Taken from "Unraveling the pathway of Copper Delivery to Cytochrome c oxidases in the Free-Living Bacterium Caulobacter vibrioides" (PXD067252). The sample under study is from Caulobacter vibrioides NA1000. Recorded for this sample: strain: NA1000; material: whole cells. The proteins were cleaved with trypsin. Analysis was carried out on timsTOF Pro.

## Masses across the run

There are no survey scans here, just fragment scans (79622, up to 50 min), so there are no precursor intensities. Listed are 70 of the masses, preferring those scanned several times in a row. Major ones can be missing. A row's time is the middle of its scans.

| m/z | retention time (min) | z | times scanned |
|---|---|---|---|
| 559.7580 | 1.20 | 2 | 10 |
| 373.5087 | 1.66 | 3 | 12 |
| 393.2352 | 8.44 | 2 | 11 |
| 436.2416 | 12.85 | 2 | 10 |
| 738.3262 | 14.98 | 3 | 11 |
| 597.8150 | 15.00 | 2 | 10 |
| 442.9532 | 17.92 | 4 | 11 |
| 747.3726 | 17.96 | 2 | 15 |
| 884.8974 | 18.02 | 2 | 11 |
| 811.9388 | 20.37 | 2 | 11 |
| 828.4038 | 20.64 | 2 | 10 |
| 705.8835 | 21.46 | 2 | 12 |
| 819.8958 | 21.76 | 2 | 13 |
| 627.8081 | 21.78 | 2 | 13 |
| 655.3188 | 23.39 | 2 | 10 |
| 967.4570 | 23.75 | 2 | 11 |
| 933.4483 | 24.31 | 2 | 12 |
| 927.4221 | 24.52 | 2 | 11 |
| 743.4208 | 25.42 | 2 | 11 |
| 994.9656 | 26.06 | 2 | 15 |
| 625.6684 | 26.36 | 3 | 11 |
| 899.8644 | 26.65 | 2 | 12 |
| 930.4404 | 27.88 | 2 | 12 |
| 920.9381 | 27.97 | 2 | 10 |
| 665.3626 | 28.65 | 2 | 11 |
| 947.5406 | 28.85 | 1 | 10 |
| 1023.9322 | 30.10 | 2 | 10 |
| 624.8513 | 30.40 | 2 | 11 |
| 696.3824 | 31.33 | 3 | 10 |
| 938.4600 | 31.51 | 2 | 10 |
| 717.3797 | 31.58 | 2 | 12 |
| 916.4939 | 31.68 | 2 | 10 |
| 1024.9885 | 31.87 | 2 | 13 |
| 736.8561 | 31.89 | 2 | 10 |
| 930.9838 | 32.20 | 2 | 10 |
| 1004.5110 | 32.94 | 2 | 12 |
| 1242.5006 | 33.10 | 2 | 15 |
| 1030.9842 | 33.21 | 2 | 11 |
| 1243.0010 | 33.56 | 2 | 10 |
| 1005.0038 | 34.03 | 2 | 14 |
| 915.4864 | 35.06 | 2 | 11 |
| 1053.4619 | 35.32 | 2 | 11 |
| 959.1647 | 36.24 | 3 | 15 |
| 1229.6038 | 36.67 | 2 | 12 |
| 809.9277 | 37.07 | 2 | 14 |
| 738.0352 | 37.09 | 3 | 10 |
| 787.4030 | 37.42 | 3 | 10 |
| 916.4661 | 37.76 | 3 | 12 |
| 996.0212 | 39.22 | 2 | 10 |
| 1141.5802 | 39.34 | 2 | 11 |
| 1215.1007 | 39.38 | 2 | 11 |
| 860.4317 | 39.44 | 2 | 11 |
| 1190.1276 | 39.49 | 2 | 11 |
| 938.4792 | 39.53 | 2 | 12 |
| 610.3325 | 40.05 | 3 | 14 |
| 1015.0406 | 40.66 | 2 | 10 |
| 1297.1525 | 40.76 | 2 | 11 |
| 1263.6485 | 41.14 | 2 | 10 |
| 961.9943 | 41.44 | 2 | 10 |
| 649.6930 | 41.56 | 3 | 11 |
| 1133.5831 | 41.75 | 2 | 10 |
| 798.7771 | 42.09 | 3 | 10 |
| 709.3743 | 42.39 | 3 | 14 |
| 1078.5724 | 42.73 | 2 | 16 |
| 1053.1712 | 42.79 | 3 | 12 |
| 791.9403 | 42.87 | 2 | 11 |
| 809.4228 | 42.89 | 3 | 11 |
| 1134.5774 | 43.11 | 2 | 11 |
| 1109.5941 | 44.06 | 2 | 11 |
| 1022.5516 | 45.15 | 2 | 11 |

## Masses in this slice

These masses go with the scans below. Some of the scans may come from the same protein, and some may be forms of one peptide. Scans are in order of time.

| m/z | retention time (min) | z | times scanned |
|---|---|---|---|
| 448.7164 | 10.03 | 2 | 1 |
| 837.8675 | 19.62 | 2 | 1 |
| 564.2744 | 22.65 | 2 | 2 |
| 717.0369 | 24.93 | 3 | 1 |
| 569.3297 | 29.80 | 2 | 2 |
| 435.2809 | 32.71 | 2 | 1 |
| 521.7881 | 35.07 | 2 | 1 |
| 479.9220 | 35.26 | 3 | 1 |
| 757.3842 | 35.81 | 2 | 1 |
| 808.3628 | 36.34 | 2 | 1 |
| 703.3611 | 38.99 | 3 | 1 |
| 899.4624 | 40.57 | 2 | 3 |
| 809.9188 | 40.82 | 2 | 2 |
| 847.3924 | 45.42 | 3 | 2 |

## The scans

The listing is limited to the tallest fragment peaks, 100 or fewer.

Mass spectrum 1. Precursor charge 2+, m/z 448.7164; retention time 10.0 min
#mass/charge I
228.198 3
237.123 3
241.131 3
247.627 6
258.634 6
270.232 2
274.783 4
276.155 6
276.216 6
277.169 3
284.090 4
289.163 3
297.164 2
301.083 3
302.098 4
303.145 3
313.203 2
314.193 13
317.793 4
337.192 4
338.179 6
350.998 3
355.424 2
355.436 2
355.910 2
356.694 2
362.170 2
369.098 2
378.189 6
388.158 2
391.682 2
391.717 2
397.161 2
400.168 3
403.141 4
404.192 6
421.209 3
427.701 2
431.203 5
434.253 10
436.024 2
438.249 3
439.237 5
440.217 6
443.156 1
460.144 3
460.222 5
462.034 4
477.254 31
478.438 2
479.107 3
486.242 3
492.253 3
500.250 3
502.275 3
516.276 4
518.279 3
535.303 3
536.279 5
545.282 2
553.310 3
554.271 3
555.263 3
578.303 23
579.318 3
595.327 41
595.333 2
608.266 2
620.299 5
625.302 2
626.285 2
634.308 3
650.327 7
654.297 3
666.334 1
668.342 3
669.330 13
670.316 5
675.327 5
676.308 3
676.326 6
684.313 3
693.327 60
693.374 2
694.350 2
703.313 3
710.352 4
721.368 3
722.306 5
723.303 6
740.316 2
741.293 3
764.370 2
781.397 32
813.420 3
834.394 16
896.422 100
Likeliest peptide: DADTYRR [high, 98%]
Fragment ions: b3-H2O at 284.090 | y4-H2O++ at 289.163 | b3 at 302.098 | y2-NH3 at 314.193 | b4 at 403.141 | y3-NH3 at 477.254 | y4-NH3 at 578.303 | y4 at 595.333 | y5-NH3 at 693.327 | y5 at 710.352 | b6 at 722.306 | y6-NH3 at 764.370 | y6 at 781.397 | precursor at 896.422

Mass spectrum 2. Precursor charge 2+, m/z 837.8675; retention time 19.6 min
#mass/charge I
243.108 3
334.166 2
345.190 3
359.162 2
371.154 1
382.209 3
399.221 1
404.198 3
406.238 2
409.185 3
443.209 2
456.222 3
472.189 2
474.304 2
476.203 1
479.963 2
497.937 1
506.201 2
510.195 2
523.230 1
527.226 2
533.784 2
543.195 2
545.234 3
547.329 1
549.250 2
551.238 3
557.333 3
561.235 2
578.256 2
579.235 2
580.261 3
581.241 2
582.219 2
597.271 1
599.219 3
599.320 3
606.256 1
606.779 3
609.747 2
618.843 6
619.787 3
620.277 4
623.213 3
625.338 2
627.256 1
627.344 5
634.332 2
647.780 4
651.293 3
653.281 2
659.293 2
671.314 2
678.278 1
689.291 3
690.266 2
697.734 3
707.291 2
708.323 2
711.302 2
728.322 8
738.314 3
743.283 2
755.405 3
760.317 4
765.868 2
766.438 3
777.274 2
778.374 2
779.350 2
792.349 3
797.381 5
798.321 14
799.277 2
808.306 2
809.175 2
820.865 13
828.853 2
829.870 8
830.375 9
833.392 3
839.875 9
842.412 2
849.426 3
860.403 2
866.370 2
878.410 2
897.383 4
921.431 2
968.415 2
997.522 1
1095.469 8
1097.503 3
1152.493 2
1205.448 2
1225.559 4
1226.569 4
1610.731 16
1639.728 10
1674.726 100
Likeliest peptide: YGTGAEQAVM(ox)AGNSM(ox)R [fairly high, 90%]
Fragment ions: y3 at 409.185 | y9-NH3++ at 476.203 | y4-NH3 at 506.201 | y4 at 523.230 | b6-H2O at 561.235 | b6 at 579.235 | y5 at 580.261 | y6 at 651.293 | b7-H2O at 689.291 | b7-NH3 at 690.266 | b7 at 707.291 | b8-H2O at 760.317 | y7 at 798.321 | precursor-H2O++ at 828.853 | y8-CH4SO at 833.392 | y8 at 897.383 | y9 at 968.415 | b11 at 1095.469 | b12 at 1152.493

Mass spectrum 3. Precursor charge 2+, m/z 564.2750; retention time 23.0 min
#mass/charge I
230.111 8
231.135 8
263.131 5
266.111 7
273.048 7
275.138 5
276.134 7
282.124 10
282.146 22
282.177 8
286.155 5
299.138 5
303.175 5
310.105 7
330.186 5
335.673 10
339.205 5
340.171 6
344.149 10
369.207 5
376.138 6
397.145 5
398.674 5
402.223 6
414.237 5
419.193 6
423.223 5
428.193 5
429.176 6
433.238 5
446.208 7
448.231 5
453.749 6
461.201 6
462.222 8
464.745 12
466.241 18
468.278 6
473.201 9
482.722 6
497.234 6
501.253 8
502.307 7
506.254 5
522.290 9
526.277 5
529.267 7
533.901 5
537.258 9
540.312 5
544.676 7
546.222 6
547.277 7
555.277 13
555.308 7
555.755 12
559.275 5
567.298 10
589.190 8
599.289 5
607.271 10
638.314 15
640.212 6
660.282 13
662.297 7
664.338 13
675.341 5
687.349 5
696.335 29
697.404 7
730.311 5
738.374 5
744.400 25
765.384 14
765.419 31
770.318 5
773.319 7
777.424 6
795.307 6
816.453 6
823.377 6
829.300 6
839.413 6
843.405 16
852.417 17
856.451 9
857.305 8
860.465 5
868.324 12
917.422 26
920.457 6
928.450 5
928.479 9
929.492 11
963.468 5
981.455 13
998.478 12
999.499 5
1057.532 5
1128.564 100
Likeliest peptide: QFSTTPGAYR [fairly high, 90%]
Fragment ions: b2 at 276.134 | y5++ at 282.146 | b4-H2O at 446.208 | y4-H2O at 448.231 | y4 at 466.241 | precursor-H2O++ at 555.277 | precursor-NH3++ at 555.755 | y6 at 664.338 | y7 at 765.384 | y8 at 852.417 | y9 at 999.499

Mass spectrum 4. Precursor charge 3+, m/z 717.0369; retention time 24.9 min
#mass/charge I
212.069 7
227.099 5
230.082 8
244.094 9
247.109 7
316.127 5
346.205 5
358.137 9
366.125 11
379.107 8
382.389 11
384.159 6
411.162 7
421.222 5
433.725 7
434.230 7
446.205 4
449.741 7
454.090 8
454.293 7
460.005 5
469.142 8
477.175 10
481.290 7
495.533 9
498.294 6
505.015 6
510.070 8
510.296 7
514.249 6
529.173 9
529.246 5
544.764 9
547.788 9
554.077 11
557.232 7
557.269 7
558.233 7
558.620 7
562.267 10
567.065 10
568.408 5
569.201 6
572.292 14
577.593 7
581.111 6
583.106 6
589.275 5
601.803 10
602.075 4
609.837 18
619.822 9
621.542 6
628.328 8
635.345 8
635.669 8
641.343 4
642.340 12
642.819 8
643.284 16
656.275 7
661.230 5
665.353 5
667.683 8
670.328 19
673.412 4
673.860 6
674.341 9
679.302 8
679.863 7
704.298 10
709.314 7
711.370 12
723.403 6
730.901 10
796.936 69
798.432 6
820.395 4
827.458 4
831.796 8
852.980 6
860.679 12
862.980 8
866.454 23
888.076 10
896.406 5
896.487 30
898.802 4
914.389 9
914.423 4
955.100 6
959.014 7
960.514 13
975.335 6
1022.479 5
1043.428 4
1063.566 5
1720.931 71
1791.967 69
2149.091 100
Likeliest peptide: DGGQAQFVQRPVPVAHEASR [fairly high, 90%]
Fragment ions: b3-H2O at 212.069 | b4 at 358.137 | b5-H2O at 411.162 | y8++ at 433.725 | internal-VQRP at 481.290 | b6 at 557.232 | y11++ at 609.837 | y12-NH3++ at 665.353 | y6 at 670.328 | y12++ at 673.860 | b7 at 704.298 | precursor-NH3+++ at 711.370 | y13++ at 723.403 | y14++ at 796.936 | y8 at 866.454 | y16++ at 896.487 | b9-NH3 at 914.389 | y17++ at 960.514 | y15 at 1720.931 | y16 at 1791.967 | precursor at 2149.091

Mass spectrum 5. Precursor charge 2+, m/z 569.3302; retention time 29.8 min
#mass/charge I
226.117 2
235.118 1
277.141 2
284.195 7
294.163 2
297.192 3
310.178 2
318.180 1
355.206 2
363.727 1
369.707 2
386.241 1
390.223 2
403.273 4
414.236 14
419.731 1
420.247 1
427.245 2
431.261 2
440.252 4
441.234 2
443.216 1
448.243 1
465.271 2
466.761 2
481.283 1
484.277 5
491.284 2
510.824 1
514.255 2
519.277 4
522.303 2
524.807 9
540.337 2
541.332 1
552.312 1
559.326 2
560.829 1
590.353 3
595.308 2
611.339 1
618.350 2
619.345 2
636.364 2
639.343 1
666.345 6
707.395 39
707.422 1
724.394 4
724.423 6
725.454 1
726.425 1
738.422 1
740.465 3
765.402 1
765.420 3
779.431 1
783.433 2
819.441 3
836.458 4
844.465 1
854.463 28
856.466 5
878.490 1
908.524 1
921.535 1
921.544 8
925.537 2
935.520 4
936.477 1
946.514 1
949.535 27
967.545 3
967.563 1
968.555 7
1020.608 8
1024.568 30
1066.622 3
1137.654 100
Likeliest peptide: LGLFHRPGAVA [high, 99%]
Fragment ions: internal-PGA at 226.117 | b3 at 284.195 | internal-GLF at 318.180 | a4 at 403.273 | y5 at 414.236 | b4 at 431.261 | internal-FHR at 441.234 | internal-HRPG at 448.243 | b9-NH3++ at 466.761 | y9++ at 484.277 | b10++ at 524.807 | y7 at 707.395 | b6 at 724.423 | y8 at 854.463 | b8 at 878.490 | a9 at 921.544 | b9 at 949.535 | y9 at 967.545 | y10 at 1024.568 | precursor at 1137.654

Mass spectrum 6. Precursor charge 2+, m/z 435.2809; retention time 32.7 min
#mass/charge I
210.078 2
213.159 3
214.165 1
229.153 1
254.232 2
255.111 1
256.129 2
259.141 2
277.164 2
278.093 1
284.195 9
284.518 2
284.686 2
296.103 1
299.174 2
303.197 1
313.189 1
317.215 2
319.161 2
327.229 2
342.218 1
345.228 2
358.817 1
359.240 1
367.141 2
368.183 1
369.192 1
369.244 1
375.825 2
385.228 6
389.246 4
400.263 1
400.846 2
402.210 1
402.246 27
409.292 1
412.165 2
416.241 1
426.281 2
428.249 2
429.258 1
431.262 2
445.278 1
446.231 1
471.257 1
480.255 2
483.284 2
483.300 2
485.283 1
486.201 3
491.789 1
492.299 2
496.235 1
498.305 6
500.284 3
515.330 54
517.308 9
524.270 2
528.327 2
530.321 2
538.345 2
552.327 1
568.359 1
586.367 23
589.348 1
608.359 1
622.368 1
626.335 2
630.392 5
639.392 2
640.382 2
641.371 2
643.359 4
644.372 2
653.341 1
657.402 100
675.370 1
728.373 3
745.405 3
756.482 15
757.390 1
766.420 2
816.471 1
Likeliest peptide: LVAAIGGLR [high, 99%]
Fragment ions: b2 at 213.159 | b3 at 284.195 | internal-AIGG at 299.174 | internal-AAIG at 313.189 | y3 at 345.228 | y4 at 402.246 | precursor-H2O++ at 426.281 | y5-NH3 at 498.305 | y5 at 515.330 | y6 at 586.367 | y7-NH3 at 640.382 | y7 at 657.402 | y8 at 756.482

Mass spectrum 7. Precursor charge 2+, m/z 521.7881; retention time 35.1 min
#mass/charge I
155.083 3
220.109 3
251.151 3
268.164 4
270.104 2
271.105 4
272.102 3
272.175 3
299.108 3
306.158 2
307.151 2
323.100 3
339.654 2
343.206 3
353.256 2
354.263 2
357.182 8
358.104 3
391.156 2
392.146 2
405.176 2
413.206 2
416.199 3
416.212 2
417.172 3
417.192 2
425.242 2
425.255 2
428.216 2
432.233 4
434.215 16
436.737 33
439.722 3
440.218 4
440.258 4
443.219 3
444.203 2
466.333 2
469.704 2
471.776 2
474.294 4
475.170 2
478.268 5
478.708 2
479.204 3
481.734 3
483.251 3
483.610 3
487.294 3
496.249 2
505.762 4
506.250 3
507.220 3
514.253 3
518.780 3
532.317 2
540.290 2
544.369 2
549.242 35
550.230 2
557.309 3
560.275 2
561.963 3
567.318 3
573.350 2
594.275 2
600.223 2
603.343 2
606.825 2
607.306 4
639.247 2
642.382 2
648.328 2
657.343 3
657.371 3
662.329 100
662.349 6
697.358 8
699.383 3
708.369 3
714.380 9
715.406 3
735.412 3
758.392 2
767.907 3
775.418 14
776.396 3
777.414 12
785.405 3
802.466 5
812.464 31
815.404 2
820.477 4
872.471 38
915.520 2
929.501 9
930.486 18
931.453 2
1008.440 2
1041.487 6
Likeliest peptide: LGPILDQMR [high, 99%]
Fragment ions: internal-GP at 155.083 | b3 at 268.164 | y2 at 306.158 | y3-NH3 at 417.192 | y7-NH3++ at 428.216 | y3 at 434.215 | y7++ at 436.737 | y4 at 549.242 | internal-PILDQ at 567.318 | y5 at 662.329 | y6-NH3 at 758.392 | y6 at 775.418 | y7 at 872.471 | y8 at 929.501

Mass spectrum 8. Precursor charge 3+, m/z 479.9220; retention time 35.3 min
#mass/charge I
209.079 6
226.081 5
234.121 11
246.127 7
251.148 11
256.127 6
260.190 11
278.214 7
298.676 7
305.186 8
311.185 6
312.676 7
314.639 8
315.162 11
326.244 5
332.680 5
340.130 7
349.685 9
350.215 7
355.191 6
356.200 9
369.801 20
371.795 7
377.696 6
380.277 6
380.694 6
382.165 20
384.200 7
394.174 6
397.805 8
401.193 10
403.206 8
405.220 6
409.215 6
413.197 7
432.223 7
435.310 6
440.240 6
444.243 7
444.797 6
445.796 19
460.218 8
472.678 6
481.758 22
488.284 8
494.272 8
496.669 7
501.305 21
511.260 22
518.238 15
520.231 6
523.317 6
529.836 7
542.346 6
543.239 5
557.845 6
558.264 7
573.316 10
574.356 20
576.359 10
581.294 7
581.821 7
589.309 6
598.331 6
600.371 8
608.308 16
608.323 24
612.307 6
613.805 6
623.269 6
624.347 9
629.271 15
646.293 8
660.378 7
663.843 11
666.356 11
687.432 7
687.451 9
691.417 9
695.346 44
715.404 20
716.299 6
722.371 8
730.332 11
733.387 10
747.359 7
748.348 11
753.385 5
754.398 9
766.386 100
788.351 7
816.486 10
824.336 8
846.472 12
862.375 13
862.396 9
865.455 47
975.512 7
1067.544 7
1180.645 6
Likeliest peptide: LVLHIDTQDMPR [fairly high, 90%]
Fragment ions: b3 at 326.244 | y3 at 403.206 | y4 at 518.238 | y5-NH3 at 629.271 | y5 at 646.293 | b6 at 691.417 | y6-NH3 at 730.332 | y6 at 747.359 | y7 at 862.375

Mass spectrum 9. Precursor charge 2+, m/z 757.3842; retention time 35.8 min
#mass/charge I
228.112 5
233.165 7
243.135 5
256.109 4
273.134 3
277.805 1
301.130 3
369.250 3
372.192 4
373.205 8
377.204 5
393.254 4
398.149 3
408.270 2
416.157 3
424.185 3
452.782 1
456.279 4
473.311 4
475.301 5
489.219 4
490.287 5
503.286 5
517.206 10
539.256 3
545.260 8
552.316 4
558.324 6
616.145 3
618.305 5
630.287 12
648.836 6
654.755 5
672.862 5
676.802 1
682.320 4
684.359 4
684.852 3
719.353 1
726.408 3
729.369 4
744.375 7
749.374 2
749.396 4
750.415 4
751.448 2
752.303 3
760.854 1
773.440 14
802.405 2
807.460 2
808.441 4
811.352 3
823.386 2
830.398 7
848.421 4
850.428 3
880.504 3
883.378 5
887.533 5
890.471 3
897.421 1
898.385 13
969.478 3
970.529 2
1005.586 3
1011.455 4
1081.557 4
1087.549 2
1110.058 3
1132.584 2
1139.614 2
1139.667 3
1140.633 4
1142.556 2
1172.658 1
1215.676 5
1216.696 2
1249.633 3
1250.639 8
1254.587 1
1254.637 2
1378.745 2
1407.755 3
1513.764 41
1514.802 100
Likeliest peptide: FLELLSEHGDPEK [fairly high, 90%]
Fragment ions: a2 at 233.165 | b3-H2O at 372.192 | y3 at 373.205 | b4 at 503.286 | y5 at 545.260 | y11-H2O++ at 618.305 | y6 at 682.320 | y7 at 811.352 | y8 at 898.385 | y9 at 1011.455

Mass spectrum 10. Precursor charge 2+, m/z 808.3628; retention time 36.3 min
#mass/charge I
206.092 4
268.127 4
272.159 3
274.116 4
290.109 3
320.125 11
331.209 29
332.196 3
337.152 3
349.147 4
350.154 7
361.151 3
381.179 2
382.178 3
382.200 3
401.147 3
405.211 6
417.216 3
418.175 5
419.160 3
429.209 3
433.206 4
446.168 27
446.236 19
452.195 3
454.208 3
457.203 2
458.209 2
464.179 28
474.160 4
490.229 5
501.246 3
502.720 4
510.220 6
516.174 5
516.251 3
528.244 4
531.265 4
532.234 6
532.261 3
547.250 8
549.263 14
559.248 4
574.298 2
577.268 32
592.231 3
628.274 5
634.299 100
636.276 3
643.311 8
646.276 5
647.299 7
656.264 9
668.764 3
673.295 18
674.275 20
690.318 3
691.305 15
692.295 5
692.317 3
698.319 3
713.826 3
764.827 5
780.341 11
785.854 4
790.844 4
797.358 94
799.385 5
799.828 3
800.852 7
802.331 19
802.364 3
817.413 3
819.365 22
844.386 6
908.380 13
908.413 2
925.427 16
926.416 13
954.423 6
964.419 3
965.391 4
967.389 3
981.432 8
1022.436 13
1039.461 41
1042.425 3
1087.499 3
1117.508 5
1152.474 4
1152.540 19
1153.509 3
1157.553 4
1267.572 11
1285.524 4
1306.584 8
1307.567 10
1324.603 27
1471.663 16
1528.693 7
Likeliest peptide: SGFGDLNQYGMDGVR [high, 99%]
Fragment ions: b3-H2O at 274.116 | internal-FGD at 320.125 | y3 at 331.209 | b4 at 349.147 | y4-NH3 at 429.209 | internal-FGDL at 433.206 | b5-H2O at 446.168 | y4 at 446.236 | y8-H2O++ at 454.208 | b5 at 464.179 | b6-H2O at 559.248 | b6 at 577.268 | y6 at 634.299 | b7-H2O at 673.295 | b7-NH3 at 674.275 | b7 at 691.305 | y7-NH3 at 780.341 | y7 at 797.358 | b8-NH3 at 802.331 | b8 at 819.365 | y8-NH3 at 908.380 | y8 at 925.427 | b9-H2O at 964.419 | b9-NH3 at 965.391 | b10-NH3 at 1022.436 | b10 at 1039.461 | b11-H2O at 1152.474 | y10 at 1152.540 | y11 at 1267.572 | b12 at 1285.524 | y12-H2O at 1306.584 | y12-NH3 at 1307.567 | y12 at 1324.603 | y13 at 1471.663 | y14 at 1528.693

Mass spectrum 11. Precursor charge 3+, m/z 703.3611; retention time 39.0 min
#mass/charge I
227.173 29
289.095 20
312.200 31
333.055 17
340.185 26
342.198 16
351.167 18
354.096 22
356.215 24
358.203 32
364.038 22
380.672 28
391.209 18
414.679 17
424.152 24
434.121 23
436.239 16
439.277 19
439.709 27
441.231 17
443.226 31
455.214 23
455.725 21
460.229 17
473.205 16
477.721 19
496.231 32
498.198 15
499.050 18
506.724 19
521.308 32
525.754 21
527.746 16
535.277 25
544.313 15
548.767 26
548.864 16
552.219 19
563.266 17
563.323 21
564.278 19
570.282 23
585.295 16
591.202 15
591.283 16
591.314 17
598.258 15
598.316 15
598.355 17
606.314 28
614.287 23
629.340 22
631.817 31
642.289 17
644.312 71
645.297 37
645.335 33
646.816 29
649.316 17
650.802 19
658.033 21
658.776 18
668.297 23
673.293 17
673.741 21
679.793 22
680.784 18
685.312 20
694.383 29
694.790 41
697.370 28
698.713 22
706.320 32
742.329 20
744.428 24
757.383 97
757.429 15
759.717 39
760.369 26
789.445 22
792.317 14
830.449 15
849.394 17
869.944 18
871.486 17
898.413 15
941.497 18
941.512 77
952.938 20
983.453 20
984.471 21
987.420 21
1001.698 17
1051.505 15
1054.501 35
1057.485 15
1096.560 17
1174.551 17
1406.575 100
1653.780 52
Likeliest peptide: LLEVHM(ox)DELAALLSSEHGK [fairly high, 90%]
Fragment ions: b2 at 227.173 | b3 at 356.215 | b9++ at 548.767 | y11++ at 563.323 | y6 at 644.312 | precursor-H2O+++ at 697.370 | y7 at 757.383 | y9 at 941.512 | b8 at 983.453 | y15 at 1653.780

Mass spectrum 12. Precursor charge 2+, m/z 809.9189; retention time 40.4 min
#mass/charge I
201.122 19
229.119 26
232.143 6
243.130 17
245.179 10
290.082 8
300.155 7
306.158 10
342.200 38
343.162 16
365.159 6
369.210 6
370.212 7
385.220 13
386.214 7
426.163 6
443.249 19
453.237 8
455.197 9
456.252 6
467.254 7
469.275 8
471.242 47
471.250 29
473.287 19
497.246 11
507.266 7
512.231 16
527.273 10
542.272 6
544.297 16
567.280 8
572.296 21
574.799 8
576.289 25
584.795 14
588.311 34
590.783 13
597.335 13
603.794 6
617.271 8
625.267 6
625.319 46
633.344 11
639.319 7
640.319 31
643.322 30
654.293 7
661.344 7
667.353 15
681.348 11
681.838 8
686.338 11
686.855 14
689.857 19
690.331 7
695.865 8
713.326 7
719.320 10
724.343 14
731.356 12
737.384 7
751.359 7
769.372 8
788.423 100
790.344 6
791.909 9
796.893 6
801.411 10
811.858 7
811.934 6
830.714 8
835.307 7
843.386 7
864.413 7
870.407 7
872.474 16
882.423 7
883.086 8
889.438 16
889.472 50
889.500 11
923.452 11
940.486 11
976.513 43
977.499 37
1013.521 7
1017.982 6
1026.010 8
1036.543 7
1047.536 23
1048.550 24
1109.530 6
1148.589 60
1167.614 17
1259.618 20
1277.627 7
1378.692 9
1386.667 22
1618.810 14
Likeliest peptide: DLLETASTSIDQVAR [high, 99%]
Fragment ions: a2 at 201.122 | b2 at 229.119 | b3 at 342.200 | internal-DQV at 343.162 | a4 at 443.249 | b4-H2O at 453.237 | y4-NH3 at 456.252 | b4 at 471.242 | y4 at 473.287 | a5 at 544.297 | b5 at 572.296 | y11++ at 574.799 | y5 at 588.311 | b6-H2O at 625.319 | y12++ at 639.319 | b6 at 643.322 | y13-H2O++ at 686.855 | y13++ at 695.865 | y7 at 788.423 | precursor-NH3++ at 801.411 | y8 at 889.472 | y9 at 976.513 | b10-H2O at 1013.521 | y10 at 1047.536 | y11 at 1148.589 | y12-H2O at 1259.618 | y12 at 1277.627

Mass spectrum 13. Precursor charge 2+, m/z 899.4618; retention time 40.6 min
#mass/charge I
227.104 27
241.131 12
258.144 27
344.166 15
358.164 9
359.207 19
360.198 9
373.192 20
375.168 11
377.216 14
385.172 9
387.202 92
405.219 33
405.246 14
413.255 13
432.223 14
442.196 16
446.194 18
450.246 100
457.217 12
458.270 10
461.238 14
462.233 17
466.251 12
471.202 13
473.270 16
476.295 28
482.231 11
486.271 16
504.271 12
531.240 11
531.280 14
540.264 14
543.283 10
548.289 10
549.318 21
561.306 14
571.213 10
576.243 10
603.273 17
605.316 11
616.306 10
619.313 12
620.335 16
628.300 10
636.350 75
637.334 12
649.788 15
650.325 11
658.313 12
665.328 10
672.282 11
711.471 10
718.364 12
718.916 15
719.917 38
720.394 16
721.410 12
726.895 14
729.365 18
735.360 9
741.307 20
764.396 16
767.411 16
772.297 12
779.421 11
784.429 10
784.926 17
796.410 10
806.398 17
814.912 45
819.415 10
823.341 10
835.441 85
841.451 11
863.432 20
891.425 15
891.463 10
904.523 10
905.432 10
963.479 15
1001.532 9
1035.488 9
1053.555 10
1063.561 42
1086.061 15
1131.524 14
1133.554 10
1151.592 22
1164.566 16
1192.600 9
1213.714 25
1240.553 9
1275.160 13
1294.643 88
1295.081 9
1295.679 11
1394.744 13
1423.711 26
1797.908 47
Likeliest peptide: AVSFVGSSDIAQSVFQR [high, 99%]
Fragment ions: b3 at 258.144 | a4 at 377.216 | b4-H2O at 387.202 | b4 at 405.219 | y3 at 450.246 | internal-QSVF at 462.233 | y8-NH3++ at 466.251 | b5-H2O at 486.271 | b6-H2O at 543.283 | y4 at 549.318 | b6 at 561.306 | y11++ at 619.313 | y5 at 636.350 | b8 at 735.360 | y6 at 764.396 | y7 at 835.441 | b10 at 963.479 | y9 at 1063.561 | y10-NH3 at 1133.554 | y12 at 1294.643 | precursor at 1797.908

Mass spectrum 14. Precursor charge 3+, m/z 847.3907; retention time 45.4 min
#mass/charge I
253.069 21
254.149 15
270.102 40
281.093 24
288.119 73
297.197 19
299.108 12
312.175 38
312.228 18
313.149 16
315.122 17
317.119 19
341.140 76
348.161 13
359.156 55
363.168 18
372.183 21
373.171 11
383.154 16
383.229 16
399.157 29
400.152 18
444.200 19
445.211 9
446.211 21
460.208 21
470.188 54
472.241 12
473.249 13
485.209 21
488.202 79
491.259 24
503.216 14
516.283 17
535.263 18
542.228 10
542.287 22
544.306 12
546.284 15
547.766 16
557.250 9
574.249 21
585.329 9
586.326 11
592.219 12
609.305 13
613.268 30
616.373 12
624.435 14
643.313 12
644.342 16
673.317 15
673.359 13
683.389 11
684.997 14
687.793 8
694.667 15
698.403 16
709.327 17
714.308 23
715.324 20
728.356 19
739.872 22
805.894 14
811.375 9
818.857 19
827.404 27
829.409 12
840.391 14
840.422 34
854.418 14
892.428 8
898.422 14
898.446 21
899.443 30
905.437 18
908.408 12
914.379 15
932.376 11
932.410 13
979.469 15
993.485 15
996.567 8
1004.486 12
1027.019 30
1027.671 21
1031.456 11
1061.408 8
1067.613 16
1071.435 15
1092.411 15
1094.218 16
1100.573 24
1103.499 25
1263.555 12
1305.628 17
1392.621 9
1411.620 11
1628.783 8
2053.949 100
Likeliest peptide: ADTAEPFEAVVFDSYALTADDHR [high, 99%]
Fragment ions: b3 at 288.119 | y2 at 312.175 | b4-H2O at 341.140 | b4 at 359.156 | b5-H2O at 470.188 | b5 at 488.202 | internal-EPFE at 503.216 | y4 at 542.228 | y5 at 613.268 | y6 at 714.308 | y7 at 827.404 | y15++ at 840.391 | y8 at 898.446 | b9-H2O at 914.379 | b9 at 932.410 | b10 at 1031.456 | y11 at 1263.555 | b13 at 1392.621

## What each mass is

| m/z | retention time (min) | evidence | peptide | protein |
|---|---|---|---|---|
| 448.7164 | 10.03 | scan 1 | DADTYRR | HAD superfamily hydrolase (A0A0H3CAA1) |
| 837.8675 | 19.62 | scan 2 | YGTGAEQAVM(ox)AGNSM(ox)R | HAD superfamily hydrolase (A0A0H3CAA1) |
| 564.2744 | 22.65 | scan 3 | QFSTTPGAYR | ftrA |
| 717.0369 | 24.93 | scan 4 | DGGQAQFVQRPVPVAHEASR | ftrA |
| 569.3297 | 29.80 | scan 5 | LGLFHRPGAVA | Truncated hemoglobin (A0A0H3CE28) |
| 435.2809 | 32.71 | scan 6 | LVAAIGGLR | iolA |
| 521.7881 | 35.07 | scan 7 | LGPILDQMR | ftrA |
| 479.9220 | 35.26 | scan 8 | LVLHIDTQDMPR | flmD |
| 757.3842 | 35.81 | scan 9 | FLELLSEHGDPEK | HAD superfamily hydrolase (A0A0H3CAA1) |
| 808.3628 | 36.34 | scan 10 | SGFGDLNQYGMDGVR | iolA |
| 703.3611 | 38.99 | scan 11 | LLEVHM(ox)DELAALLSSEHGK | iolA |
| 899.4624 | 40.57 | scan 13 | AVSFVGSSDIAQSVFQR | iolA |
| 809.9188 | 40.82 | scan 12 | DLLETASTSIDQVAR | ftrA |
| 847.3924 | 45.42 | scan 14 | ADTAEPFEAVVFDSYALTADDHR | flmD |

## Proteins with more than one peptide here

- Scans 1, 2 and 9: 3 peptides of HAD superfamily hydrolase (CCNA_02908, A0A0H3CAA1). These scans cover residues 29-41, 153-159 and 164-179 of its 237 residues.
- Scans 3, 4, 7 and 12: 4 peptides of AraC-family transcription regulator FtrA (ftrA, A0A0H3CCD4). These scans cover residues 197-225, 274-288 and 304-313 of its 319 residues.
- Scans 6, 10, 11 and 13: 4 peptides of methylmalonate-semialdehyde dehydrogenase (CoA acylating) (iolA, A0A0H3C960). These scans cover residues 76-94, 221-237, 303-311 and 457-471 of its 500 residues.
- Scans 8 and 14: 2 peptides of SpsG-related polysaccharide biosynthesis protein (flmD, A0A0H3CDI2). These scans cover residues 59-81 and 213-224 of its 329 residues.